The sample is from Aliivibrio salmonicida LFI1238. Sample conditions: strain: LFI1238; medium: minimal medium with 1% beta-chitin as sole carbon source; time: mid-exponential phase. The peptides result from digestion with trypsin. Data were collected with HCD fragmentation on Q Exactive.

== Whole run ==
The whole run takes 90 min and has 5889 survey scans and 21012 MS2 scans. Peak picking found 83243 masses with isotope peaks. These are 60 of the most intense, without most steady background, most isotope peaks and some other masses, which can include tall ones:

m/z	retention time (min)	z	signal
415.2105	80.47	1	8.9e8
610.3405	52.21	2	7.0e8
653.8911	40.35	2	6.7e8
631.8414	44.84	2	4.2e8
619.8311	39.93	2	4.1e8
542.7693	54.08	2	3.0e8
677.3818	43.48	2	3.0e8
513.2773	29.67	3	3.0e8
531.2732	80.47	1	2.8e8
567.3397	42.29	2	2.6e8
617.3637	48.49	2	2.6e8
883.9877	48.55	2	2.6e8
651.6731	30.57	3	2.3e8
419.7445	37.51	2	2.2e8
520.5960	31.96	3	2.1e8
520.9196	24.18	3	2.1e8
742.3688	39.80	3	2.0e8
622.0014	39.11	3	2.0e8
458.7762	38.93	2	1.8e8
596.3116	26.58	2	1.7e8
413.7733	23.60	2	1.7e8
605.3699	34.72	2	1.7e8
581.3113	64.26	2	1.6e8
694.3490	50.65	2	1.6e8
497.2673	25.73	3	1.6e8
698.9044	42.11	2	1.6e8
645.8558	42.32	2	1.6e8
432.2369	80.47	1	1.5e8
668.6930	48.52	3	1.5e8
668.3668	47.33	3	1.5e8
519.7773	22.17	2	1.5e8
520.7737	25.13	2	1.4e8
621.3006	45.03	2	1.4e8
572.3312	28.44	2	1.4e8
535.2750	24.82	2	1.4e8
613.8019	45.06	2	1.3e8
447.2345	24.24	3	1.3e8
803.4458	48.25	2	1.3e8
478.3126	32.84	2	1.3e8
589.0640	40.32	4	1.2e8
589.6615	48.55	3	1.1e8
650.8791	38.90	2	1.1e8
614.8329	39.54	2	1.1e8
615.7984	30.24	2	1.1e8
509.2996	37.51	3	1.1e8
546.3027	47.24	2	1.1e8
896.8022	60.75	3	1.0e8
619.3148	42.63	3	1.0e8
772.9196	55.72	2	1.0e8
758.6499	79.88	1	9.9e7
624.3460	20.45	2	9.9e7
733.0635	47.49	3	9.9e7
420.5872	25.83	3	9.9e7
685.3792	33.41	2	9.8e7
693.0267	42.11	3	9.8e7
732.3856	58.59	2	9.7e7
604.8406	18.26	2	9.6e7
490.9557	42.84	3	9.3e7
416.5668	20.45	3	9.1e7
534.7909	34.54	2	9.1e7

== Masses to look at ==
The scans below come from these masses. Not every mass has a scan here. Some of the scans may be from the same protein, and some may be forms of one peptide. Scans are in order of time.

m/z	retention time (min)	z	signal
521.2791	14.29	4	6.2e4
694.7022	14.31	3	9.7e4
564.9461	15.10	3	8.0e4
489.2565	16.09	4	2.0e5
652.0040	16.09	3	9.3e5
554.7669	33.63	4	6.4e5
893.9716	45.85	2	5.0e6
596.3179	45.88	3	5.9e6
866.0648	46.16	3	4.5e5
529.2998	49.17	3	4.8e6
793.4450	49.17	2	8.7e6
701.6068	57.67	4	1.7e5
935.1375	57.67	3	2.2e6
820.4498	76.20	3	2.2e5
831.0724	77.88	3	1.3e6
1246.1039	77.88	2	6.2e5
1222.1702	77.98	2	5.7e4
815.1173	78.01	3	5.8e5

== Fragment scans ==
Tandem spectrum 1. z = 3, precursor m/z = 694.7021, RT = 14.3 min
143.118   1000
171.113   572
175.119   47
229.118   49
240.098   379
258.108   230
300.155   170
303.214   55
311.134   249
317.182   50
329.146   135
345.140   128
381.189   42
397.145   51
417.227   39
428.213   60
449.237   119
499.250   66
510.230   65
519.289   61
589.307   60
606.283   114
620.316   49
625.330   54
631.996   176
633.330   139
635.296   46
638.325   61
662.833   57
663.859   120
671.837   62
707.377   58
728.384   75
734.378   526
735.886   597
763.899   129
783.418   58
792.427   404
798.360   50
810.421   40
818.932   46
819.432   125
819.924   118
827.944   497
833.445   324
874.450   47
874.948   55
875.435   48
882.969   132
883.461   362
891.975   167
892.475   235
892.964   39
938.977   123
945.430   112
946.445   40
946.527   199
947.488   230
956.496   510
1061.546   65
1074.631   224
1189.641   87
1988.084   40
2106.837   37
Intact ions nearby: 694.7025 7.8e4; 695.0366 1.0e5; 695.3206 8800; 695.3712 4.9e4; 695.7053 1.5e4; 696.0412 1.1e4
Assignment: AVEQALGSHDKLVTNSERK
Assignment confidence: very high
Also possible: -
From: Sialic acid synthase NeuB (neuB, B6EHB9)
Fragment matches:
* 143.118 = a2
* 171.113 = b2
* 229.118 = internal-VE
* 240.098 = internal-EQ-H2O
* 258.108 = internal-EQ
* 300.155 = b3
* 303.214 = y2
* 311.134 = internal-EQA-H2O
* 329.146 = internal-EQA
* 381.189 = internal-HDK
* 397.145 = internal-GSHD
* 417.227 = y7++
* 428.213 = b4
* 499.250 = b5
* 519.289 = y4
* 625.330 = b12++
* 633.330 = y5
* 663.859 = y11++
* 707.377 = y12++
* 734.378 = y6
* 735.886 = y13++
* 783.418 = y14-H2O++
* 792.427 = y14++
* 819.432 = y15-NH3++
* 827.944 = y15++
* 833.445 = y7
* 875.435 = b9-H2O
* 882.969 = y16-H2O++
* 883.461 = y16-NH3++
* 891.975 = y16++
* 892.475 = y16++ M+1
* 946.527 = y8
* 947.488 = y17-H2O++
* 956.496 = y17++
* 1074.631 = y9
* 1189.641 = y10

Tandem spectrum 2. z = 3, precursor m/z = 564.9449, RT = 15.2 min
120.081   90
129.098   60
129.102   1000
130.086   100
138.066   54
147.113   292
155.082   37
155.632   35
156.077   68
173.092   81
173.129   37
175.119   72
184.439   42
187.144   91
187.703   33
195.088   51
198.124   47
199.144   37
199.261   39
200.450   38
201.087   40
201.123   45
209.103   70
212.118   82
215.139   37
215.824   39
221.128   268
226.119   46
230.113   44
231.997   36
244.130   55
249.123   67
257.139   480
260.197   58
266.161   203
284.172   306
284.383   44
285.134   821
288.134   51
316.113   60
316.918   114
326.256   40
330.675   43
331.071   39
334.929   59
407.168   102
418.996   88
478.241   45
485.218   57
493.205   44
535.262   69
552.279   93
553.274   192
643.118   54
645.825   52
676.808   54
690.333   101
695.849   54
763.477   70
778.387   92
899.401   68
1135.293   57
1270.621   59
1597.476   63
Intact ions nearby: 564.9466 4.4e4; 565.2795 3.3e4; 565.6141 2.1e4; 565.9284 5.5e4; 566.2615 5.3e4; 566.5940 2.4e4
Assignment: HFTLDKNFHGPDHK
Assignment confidence: high
Also possible: -
From: Sialic acid synthase NeuB (neuB, B6EHB9)
Fragment matches:
* 120.081 = immonium F
* 129.102 = y1-H2O
* 130.086 = y1-NH3
* 147.113 = y1
* 257.139 = a2
* 266.161 = y2-H2O
* 284.172 = y2
* 285.134 = b2
* 407.168 = internal-HGPD
* 478.241 = y4-H2O
* 535.262 = y5-H2O
* 553.274 = y5
* 690.333 = y6
* 695.849 = y12-H2O++
* 778.387 = y13++

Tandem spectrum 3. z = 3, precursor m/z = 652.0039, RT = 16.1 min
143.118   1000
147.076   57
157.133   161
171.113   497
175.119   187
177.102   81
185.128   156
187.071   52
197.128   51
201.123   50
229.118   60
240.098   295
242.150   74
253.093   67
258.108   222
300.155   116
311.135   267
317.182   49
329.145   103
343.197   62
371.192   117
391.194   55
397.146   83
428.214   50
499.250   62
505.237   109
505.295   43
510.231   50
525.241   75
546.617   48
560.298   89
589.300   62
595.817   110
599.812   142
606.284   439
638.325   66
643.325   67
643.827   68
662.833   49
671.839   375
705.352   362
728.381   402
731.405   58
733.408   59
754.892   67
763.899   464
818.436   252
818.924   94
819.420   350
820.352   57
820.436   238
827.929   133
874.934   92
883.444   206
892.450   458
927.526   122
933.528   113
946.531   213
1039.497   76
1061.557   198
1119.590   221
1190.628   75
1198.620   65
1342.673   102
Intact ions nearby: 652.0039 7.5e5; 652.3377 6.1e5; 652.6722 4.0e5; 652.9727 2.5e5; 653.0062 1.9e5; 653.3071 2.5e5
Against scan 1, this peptide measures about 128.09 Da lighter. Recurring here: that scan's b2, b3, b4 and b5. Moved by the same mass: scan 1's y2 to 175.119 (y1 here), y4 to 391.194 (y3 here), y5 to 505.237 (y4 here), y6 to 606.284 (y5 here), y7 to 705.352 (y6 here).
Assignment: AVEQALGSHDKLVTNSER
Assignment confidence: very high
Also possible: -
From: Sialic acid synthase NeuB (neuB, B6EHB9)
Fragment matches:
* 143.118 = a2
* 157.133 = internal-AL-CO
* 171.113 = b2
* 175.119 = y1
* 185.128 = internal-AL
* 201.123 = internal-VT
* 229.118 = internal-VE
* 240.098 = internal-EQ-H2O
* 242.150 = internal-ALG
* 253.093 = internal-HD
* 258.108 = internal-EQ
* 300.155 = b3
* 311.135 = internal-EQA-H2O
* 329.145 = internal-EQA
* 391.194 = y3
* 397.146 = internal-GSHD
* 428.214 = b4
* 499.250 = b5
* 505.237 = y4
* 599.812 = y10++
* 606.284 = y5
* 643.325 = y11++
* 643.827 = y11++ M+1
* 662.833 = y12-H2O++
* 671.839 = y12++
* 705.352 = y6
* 728.381 = y13++
* 754.892 = y14-H2O++
* 763.899 = y14++
* 818.436 = y7
* 818.924 = y15-H2O++
* 819.420 = y15-NH3++
* 827.929 = y15++
* 883.444 = y16-H2O++
* 892.450 = y16++
* 946.531 = y8
* 1061.557 = y9
* 1198.620 = y10
* 1342.673 = y12

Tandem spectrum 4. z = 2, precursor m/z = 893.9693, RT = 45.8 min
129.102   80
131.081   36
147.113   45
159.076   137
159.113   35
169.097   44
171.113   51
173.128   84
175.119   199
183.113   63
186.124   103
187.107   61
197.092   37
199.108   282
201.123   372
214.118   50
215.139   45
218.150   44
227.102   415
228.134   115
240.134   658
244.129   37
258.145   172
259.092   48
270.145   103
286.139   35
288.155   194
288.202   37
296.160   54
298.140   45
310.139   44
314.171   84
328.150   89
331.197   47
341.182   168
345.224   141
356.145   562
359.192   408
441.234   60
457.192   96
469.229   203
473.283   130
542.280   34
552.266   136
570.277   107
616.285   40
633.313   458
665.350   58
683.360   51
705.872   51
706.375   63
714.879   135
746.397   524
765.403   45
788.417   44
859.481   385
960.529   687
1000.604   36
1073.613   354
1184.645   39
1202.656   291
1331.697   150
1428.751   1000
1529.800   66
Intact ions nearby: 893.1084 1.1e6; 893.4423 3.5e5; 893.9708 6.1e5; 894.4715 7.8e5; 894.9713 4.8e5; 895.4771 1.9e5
Assignment: ASVTPEELTLLC[Carbamidomethyl]QGIR
Assignment confidence: very high
Also possible: -
From: Sialic acid synthase NeuB (neuB, B6EHB9)
Fragment matches:
* 131.081 = a2
* 159.076 = b2
* 159.113 = internal-SV-CO
* 169.097 = internal-SV-H2O
* 171.113 = internal-GI
* 173.128 = internal-VT-CO
* 175.119 = y1
* 183.113 = internal-VT-H2O
* 187.107 = internal-SV
* 199.108 = internal-TP
* 201.123 = internal-VT
* 215.139 = internal-LT
* 227.102 = internal-PE
* 240.134 = b3-H2O
* 258.145 = b3
* 259.092 = internal-EE
* 270.145 = internal-SVT-H2O
* 288.155 = internal-SVT
* 288.202 = y2
* 310.139 = internal-TPE-H2O
* 328.150 = internal-TPE
* 331.197 = a4
* 341.182 = b4-H2O
* 345.224 = y3
* 356.145 = internal-PEE
* 359.192 = b4
* 457.192 = internal-TPEE
* 469.229 = internal-PEEL
* 473.283 = y4
* 570.277 = internal-PEELT
* 616.285 = y5-NH3
* 633.313 = y5
* 683.360 = internal-PEELTL
* 705.872 = y12-H2O++
* 706.375 = y12-H2O++ M+1
* 714.879 = y12++
* 746.397 = y6
* 765.403 = y13++
* 859.481 = y7
* 960.529 = y8
* 1073.613 = y9
* 1184.645 = y10-H2O
* 1202.656 = y10
* 1331.697 = y11
* 1428.751 = y12
* 1529.800 = y13

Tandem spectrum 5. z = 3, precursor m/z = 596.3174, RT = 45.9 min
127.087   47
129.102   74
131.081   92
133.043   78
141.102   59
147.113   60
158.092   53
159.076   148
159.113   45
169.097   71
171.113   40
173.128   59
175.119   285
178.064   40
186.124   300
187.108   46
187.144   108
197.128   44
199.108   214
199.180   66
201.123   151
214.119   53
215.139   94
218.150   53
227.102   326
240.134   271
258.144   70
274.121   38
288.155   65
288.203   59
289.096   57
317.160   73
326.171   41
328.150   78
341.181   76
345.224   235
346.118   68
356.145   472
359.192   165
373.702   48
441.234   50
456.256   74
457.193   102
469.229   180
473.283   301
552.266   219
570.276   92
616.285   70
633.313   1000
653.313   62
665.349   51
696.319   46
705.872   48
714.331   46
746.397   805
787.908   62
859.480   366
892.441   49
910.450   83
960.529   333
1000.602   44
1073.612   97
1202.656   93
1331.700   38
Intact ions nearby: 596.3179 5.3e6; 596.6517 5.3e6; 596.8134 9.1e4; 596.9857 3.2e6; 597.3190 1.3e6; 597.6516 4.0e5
The same neutral mass as scan 4, in a different charge state and at about the same time. Recurring here: that scan's y4, y5, y6, y7, y8, y9, y10 and y11.
Assignment: ASVTPEELTLLC[Carbamidomethyl]QGIR
Assignment confidence: very high
Also possible: -
From: Sialic acid synthase NeuB (neuB, B6EHB9)
Fragment matches:
* 131.081 = a2
* 133.043 = immonium C(cam)
* 158.092 = y1-NH3
* 159.076 = b2
* 159.113 = internal-SV-CO
* 169.097 = internal-SV-H2O
* 171.113 = internal-GI
* 173.128 = internal-VT-CO
* 175.119 = y1
* 187.108 = internal-SV
* 187.144 = internal-LT-CO
* 197.128 = internal-LT-H2O
* 199.108 = internal-TP
* 201.123 = internal-VT
* 215.139 = internal-LT
* 227.102 = internal-PE
* 240.134 = b3-H2O
* 258.144 = b3
* 274.121 = internal-LC[Carbamidomethyl]
* 288.155 = internal-SVT
* 288.203 = y2
* 289.096 = internal-C[Carbamidomethyl]Q
* 317.160 = y5++
* 328.150 = internal-TPE
* 341.181 = b4-H2O
* 345.224 = y3
* 346.118 = internal-C[Carbamidomethyl]QG
* 356.145 = internal-PEE
* 359.192 = b4
* 373.702 = y6++
* 456.256 = y4-NH3
* 457.193 = internal-TPEE
* 469.229 = internal-PEEL
* 473.283 = y4
* 570.276 = internal-PEELT
* 616.285 = y5-NH3
* 633.313 = y5
* 696.319 = b7-H2O
* 705.872 = y12-H2O++
* 714.331 = b7
* 746.397 = y6
* 859.480 = y7
* 910.450 = b9-H2O
* 960.529 = y8
* 1073.612 = y9
* 1202.656 = y10
* 1331.700 = y11

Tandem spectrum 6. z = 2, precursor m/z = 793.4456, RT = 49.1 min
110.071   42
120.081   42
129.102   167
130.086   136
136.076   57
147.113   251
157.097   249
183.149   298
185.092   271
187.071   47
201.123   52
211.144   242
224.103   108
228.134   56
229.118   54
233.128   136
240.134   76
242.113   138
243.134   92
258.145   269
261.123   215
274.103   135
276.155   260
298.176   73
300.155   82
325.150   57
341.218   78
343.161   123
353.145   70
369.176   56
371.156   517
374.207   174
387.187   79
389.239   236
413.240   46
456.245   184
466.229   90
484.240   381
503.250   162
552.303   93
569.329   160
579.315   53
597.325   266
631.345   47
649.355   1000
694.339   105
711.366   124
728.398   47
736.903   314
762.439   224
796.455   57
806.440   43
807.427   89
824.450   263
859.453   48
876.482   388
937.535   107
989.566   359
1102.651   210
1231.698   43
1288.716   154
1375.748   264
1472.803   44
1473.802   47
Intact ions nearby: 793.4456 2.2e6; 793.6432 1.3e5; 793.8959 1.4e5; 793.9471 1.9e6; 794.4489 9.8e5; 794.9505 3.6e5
Assignment: IPSGELLNLPYLEK
Assignment confidence: very high
Also possible: -
From: Sialic acid synthase NeuB (neuB, B6EHB9)
Fragment matches:
* 129.102 = y1-H2O
* 130.086 = y1-NH3
* 136.076 = immonium Y
* 147.113 = y1
* 157.097 = internal-PS-CO
* 183.149 = a2
* 185.092 = internal-PS
* 187.071 = internal-GE
* 211.144 = b2
* 224.103 = internal-PSG-H2O
* 228.134 = internal-LN
* 233.128 = internal-PY-CO
* 242.113 = internal-PSG
* 243.134 = internal-EL
* 258.145 = y2-H2O
* 261.123 = internal-PY
* 274.103 = internal-SGE
* 276.155 = y2
* 298.176 = b3
* 300.155 = internal-GEL
* 341.218 = internal-LLN
* 371.156 = internal-PSGE
* 374.207 = internal-LPY
* 387.187 = internal-SGEL
* 389.239 = y3
* 413.240 = internal-GELL
* 456.245 = a5
* 466.229 = b5-H2O
* 484.240 = b5
* 503.250 = internal-PYLE
* 552.303 = y4
* 569.329 = a6
* 579.315 = b6-H2O
* 597.325 = b6
* 631.345 = y5-H2O
* 649.355 = y5
* 736.903 = y13++
* 762.439 = y6
* 796.455 = a8
* 806.440 = b8-H2O
* 807.427 = b8-NH3
* 824.450 = b8
* 859.453 = y7-NH3
* 876.482 = y7
* 937.535 = b9
* 989.566 = y8
* 1102.651 = y9
* 1231.698 = y10
* 1288.716 = y11
* 1375.748 = y12
* 1472.803 = y13
* 1473.802 = y13 M+1

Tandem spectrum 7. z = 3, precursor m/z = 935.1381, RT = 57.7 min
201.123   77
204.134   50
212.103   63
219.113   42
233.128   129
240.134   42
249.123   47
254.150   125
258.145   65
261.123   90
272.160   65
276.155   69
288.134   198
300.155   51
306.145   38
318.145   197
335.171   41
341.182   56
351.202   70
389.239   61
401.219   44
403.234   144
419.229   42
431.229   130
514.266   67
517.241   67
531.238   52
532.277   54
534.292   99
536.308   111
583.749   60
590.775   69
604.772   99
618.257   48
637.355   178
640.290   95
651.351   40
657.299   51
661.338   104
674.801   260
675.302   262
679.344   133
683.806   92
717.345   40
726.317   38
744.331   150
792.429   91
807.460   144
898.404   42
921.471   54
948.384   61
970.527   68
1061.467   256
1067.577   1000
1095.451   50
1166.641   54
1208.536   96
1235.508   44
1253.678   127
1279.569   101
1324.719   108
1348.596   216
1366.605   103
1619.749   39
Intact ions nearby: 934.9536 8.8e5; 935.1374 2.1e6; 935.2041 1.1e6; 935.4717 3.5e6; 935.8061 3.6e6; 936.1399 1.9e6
Assignment: IGFSDHSPGYFASIASVPYGITFIEK
Assignment confidence: very high
Also possible: -
From: Sialic acid synthase NeuB (neuB, B6EHB9)
Fragment matches:
* 201.123 = internal-SI
* 219.113 = internal-FA
* 233.128 = internal-PY-CO
* 249.123 = internal-TF
* 254.150 = internal-ASI-H2O
* 258.145 = y2-H2O
* 261.123 = internal-PY
* 272.160 = internal-ASI
* 276.155 = y2
* 288.134 = internal-FAS-H2O
* 306.145 = internal-FAS
* 318.145 = internal-PGY
* 389.239 = y3
* 419.229 = internal-FASI
* 431.229 = internal-PYGI
* 531.238 = b10++
* 532.277 = internal-PYGIT
* 534.292 = y9++
* 536.308 = y4
* 604.772 = b11++
* 637.355 = y5
* 640.290 = b12++
* 657.299 = b6
* 674.801 = b13-H2O++
* 675.302 = b13-H2O++ M+1
* 679.344 = internal-PYGITF
* 683.806 = b13++
* 726.317 = b7-H2O
* 744.331 = b7
* 807.460 = y7
* 898.404 = b9
* 970.527 = y8
* 1061.467 = b10
* 1067.577 = y9
* 1166.641 = y10
* 1208.536 = b11
* 1253.678 = y11
* 1279.569 = b12
* 1324.719 = y12
* 1348.596 = b13-H2O
* 1366.605 = b13
* 1619.749 = b16-H2O

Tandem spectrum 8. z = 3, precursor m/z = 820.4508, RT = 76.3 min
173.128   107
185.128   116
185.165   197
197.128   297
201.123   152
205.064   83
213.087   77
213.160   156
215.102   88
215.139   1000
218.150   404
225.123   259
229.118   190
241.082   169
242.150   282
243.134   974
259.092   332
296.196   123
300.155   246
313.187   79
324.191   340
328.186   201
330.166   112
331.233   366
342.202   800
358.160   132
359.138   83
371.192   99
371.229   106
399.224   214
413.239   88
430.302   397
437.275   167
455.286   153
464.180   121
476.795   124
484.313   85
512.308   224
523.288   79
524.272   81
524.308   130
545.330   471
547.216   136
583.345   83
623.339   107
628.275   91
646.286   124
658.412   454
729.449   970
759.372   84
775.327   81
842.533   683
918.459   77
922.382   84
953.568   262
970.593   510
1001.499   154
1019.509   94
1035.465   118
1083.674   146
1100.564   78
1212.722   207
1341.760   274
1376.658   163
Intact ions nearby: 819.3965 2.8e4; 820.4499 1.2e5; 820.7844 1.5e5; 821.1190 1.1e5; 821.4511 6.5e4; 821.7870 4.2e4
Assignment: EIVISTGM[Oxidation]ATVEEIQLALDVLAK
Assignment confidence: very high
Also possible: -
From: Sialic acid synthase NeuB (neuB, B6EHB9)
Fragment matches:
* 185.128 = internal-LA
* 185.165 = internal-IV-CO
* 201.123 = y2-NH3
* 205.064 = internal-GM[Oxidation]
* 213.160 = internal-IV
* 215.102 = internal-DV
* 215.139 = a2
* 218.150 = y2
* 225.123 = b2-H2O
* 229.118 = internal-VE
* 241.082 = internal-EE-H2O
* 242.150 = internal-IQ
* 243.134 = b2
* 259.092 = internal-EE
* 300.155 = internal-ALD
* 313.187 = internal-QLA
* 324.191 = b3-H2O
* 328.186 = internal-LDV
* 330.166 = internal-TVE
* 331.233 = y3
* 342.202 = b3
* 358.160 = internal-VEE
* 371.192 = internal-EIQ
* 399.224 = internal-ALDV
* 413.239 = internal-LALD
* 430.302 = y4
* 437.275 = b4-H2O
* 455.286 = b4
* 476.795 = y9-H2O++
* 524.308 = b5-H2O
* 545.330 = y5
* 658.412 = y6
* 729.449 = y7
* 842.533 = y8
* 918.459 = b9
* 953.568 = y9-NH3
* 970.593 = y9
* 1001.499 = b10-H2O
* 1019.509 = b10
* 1083.674 = y10
* 1100.564 = b11-H2O
* 1212.722 = y11
* 1341.760 = y12
* 1376.658 = b13

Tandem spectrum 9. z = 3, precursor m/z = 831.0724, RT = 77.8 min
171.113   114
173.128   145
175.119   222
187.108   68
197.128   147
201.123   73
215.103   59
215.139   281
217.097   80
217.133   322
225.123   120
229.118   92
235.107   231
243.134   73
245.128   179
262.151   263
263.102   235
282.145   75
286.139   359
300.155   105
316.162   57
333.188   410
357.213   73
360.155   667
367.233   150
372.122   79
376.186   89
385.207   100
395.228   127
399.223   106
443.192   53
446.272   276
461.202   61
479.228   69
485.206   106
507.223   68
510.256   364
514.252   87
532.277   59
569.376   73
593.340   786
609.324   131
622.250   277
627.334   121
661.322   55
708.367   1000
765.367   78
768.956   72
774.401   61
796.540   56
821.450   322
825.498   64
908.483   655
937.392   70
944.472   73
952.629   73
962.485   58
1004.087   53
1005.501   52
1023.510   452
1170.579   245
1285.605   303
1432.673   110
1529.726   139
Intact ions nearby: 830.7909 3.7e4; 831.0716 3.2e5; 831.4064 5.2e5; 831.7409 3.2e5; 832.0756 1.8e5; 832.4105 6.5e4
Assignment: EIGLDVFSTPFDFDSIDFLASR
Assignment confidence: very high
Also possible: -
From: Sialic acid synthase NeuB (neuB, B6EHB9)
Fragment matches:
* 171.113 = internal-IG
* 173.128 = internal-SI-CO
* 175.119 = y1
* 187.108 = internal-DV-CO
* 201.123 = internal-SI
* 215.103 = internal-DV
* 215.139 = a2
* 217.097 = internal-FS-H2O
* 225.123 = b2-H2O
* 229.118 = internal-LD
* 235.107 = internal-FS
* 243.134 = b2
* 245.128 = y2-NH3
* 262.151 = y2
* 263.102 = internal-FD
* 282.145 = b3-H2O
* 286.139 = internal-GLD
* 300.155 = b3
* 316.162 = y3-NH3
* 333.188 = y3
* 360.155 = internal-PFD
* 376.186 = internal-IDF
* 385.207 = internal-GLDV
* 395.228 = b4-H2O
* 399.223 = internal-IGLD
* 446.272 = y4
* 461.202 = internal-TPFD
* 507.223 = internal-PFDF
* 510.256 = b5-H2O
* 593.340 = y5
* 609.324 = b6-H2O
* 622.250 = internal-PFDFD
* 627.334 = b6
* 708.367 = y6
* 765.367 = y13++
* 774.401 = b7
* 821.450 = y7
* 908.483 = y8
* 944.472 = b9-H2O
* 962.485 = b9
* 1005.501 = y9-H2O
* 1023.510 = y9
* 1170.579 = y10
* 1285.605 = y11
* 1432.673 = y12
* 1529.726 = y13

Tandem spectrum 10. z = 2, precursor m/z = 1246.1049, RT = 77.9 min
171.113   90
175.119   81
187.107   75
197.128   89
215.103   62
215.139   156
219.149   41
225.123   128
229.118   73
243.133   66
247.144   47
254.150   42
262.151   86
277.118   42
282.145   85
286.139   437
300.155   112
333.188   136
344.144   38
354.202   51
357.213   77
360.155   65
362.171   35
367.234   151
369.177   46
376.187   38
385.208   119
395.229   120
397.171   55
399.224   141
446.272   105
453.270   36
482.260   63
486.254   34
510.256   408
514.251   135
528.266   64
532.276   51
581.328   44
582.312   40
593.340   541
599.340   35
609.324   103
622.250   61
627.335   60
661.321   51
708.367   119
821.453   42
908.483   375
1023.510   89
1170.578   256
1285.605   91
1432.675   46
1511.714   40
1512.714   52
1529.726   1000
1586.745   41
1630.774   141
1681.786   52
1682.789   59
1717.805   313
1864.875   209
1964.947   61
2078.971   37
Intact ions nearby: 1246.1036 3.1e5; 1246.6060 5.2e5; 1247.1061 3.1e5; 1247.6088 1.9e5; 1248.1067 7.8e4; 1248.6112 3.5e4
Same neutral mass as scan 9, in a different charge state and at about the same time. Recurring here: that scan's y6, y7, y8, y9, y10, y11, y12 and y13.
Assignment: EIGLDVFSTPFDFDSIDFLASR
Assignment confidence: very high
Also possible: -
From: Sialic acid synthase NeuB (neuB, B6EHB9)
Fragment matches:
* 171.113 = internal-IG
* 175.119 = y1
* 187.107 = internal-DV-CO
* 215.103 = internal-DV
* 215.139 = a2
* 219.149 = internal-VF-CO
* 225.123 = b2-H2O
* 229.118 = internal-LD
* 243.133 = b2
* 247.144 = internal-VF
* 262.151 = y2
* 282.145 = b3-H2O
* 286.139 = internal-GLD
* 300.155 = b3
* 333.188 = y3
* 360.155 = internal-PFD
* 362.171 = internal-DVF
* 376.187 = internal-IDF
* 385.208 = internal-GLDV
* 395.229 = b4-H2O
* 399.224 = internal-IGLD
* 446.272 = y4
* 510.256 = b5-H2O
* 528.266 = b5
* 593.340 = y5
* 599.340 = a6
* 609.324 = b6-H2O
* 622.250 = internal-PFDFD
* 627.335 = b6
* 708.367 = y6
* 821.453 = y7
* 908.483 = y8
* 1023.510 = y9
* 1170.578 = y10
* 1285.605 = y11
* 1432.675 = y12
* 1511.714 = y13-H2O
* 1512.714 = y13-H2O M+1
* 1529.726 = y13
* 1630.774 = y14
* 1717.805 = y15
* 1864.875 = y16
* 2078.971 = y18

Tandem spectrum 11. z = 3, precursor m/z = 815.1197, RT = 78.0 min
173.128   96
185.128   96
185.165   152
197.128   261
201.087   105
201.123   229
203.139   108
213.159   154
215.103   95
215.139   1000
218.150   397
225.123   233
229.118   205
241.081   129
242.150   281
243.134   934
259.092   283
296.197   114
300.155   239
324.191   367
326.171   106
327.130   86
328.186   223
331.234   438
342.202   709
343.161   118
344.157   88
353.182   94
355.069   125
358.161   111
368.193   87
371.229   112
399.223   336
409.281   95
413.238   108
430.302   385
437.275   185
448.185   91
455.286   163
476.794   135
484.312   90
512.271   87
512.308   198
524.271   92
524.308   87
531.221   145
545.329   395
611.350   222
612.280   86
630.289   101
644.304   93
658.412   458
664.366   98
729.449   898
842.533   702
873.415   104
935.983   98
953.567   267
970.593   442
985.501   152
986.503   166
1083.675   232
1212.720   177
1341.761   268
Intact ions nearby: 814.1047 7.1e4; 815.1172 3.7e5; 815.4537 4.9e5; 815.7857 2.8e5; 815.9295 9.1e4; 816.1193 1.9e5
Relative to scan 8, this peptide measures about 15.99 Da lighter. The peaks in common include scan 8's y5, y6, y7, y8, y9, y10, y11 and y12.
Assignment: EIVISTGMATVEEIQLALDVLAK
Assignment confidence: very high
Also possible: -
From: Sialic acid synthase NeuB (neuB, B6EHB9)
Fragment matches:
* 185.128 = internal-LA
* 185.165 = internal-IV-CO
* 201.123 = y2-NH3
* 213.159 = internal-IV
* 215.103 = internal-DV
* 215.139 = a2
* 218.150 = y2
* 225.123 = b2-H2O
* 229.118 = internal-VE
* 241.081 = internal-EE-H2O
* 242.150 = internal-IQ
* 243.134 = b2
* 259.092 = internal-EE
* 300.155 = internal-ALD
* 324.191 = b3-H2O
* 328.186 = internal-LDV
* 331.234 = y3
* 342.202 = b3
* 358.161 = internal-VEE
* 399.223 = internal-ALDV
* 413.238 = internal-LALD
* 430.302 = y4
* 437.275 = b4-H2O
* 455.286 = b4
* 476.794 = y9-H2O++
* 524.308 = b5-H2O
* 545.329 = y5
* 658.412 = y6
* 729.449 = y7
* 842.533 = y8
* 953.567 = y9-NH3
* 970.593 = y9
* 985.501 = b10-H2O
* 986.503 = b10-H2O M+1
* 1083.675 = y10
* 1212.720 = y11
* 1341.761 = y12

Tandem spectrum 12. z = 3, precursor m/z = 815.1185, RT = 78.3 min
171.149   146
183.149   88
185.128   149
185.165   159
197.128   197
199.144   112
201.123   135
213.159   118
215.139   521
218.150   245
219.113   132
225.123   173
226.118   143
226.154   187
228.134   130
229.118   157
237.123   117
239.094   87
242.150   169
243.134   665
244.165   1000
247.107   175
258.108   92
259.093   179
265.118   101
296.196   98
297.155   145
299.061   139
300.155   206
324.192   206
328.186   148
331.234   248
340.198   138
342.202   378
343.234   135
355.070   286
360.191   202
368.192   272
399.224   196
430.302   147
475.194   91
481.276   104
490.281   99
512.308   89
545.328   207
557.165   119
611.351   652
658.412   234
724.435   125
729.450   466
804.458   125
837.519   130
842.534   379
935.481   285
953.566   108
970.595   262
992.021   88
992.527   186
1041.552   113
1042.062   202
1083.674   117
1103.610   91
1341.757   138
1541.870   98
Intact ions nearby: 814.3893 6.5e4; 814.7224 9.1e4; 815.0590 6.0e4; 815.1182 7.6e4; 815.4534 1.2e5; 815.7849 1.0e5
The same precursor as scan 11 and at about the same time. Recurring here: scan 11's y4, y5, y6, y7, y8, y9, y10 and y12.
Assignment: EIVISTGMATVEEIQLALDVLAK
Assignment confidence: very high
Also possible: -
From: Sialic acid synthase NeuB (neuB, B6EHB9)
Fragment matches:
* 201.123 = y2-NH3
* 215.139 = a2
* 218.150 = y2
* 225.123 = b2-H2O
* 243.134 = b2
* 300.155 = internal-ALD
* 324.192 = b3-H2O
* 328.186 = internal-LDV
* 331.234 = y3
* 342.202 = b3
* 399.224 = internal-ALDV
* 430.302 = y4
* 545.328 = y5
* 658.412 = y6
* 729.450 = y7
* 842.534 = y8
* 953.566 = y9-NH3
* 970.595 = y9
* 1083.674 = y10
* 1341.757 = y12
* 1541.870 = y14

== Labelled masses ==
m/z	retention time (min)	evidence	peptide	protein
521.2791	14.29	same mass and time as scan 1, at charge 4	AVEQALGSHDKLVTNSERK	neuB
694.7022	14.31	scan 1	AVEQALGSHDKLVTNSERK	neuB
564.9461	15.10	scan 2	HFTLDKNFHGPDHK	neuB
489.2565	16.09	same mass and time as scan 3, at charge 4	AVEQALGSHDKLVTNSER	neuB
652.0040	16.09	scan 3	AVEQALGSHDKLVTNSER	neuB
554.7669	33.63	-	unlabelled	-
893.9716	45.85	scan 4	ASVTPEELTLLC[Carbamidomethyl]QGIR	neuB
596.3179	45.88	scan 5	ASVTPEELTLLC[Carbamidomethyl]QGIR	neuB
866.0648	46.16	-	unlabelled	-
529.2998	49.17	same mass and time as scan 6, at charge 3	IPSGELLNLPYLEK	neuB
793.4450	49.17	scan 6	IPSGELLNLPYLEK	neuB
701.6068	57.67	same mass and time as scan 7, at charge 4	IGFSDHSPGYFASIASVPYGITFIEK	neuB
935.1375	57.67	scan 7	IGFSDHSPGYFASIASVPYGITFIEK	neuB
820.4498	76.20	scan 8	EIVISTGM[Oxidation]ATVEEIQLALDVLAK	neuB
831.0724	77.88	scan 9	EIGLDVFSTPFDFDSIDFLASR	neuB
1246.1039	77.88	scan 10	EIGLDVFSTPFDFDSIDFLASR	neuB
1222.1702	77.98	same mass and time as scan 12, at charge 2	EIVISTGMATVEEIQLALDVLAK	neuB
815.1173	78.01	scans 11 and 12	EIVISTGMATVEEIQLALDVLAK	neuB

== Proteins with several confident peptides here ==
- Scans 1, 2, 3, 4, 5, 6, 7, 8, 9, 10, 11 and 12: 8 peptides of Sialic acid synthase NeuB (neuB, B6EHB9). These scans cover residues 90-111, 118-131, 141-163 and 204-278 of its 346 residues.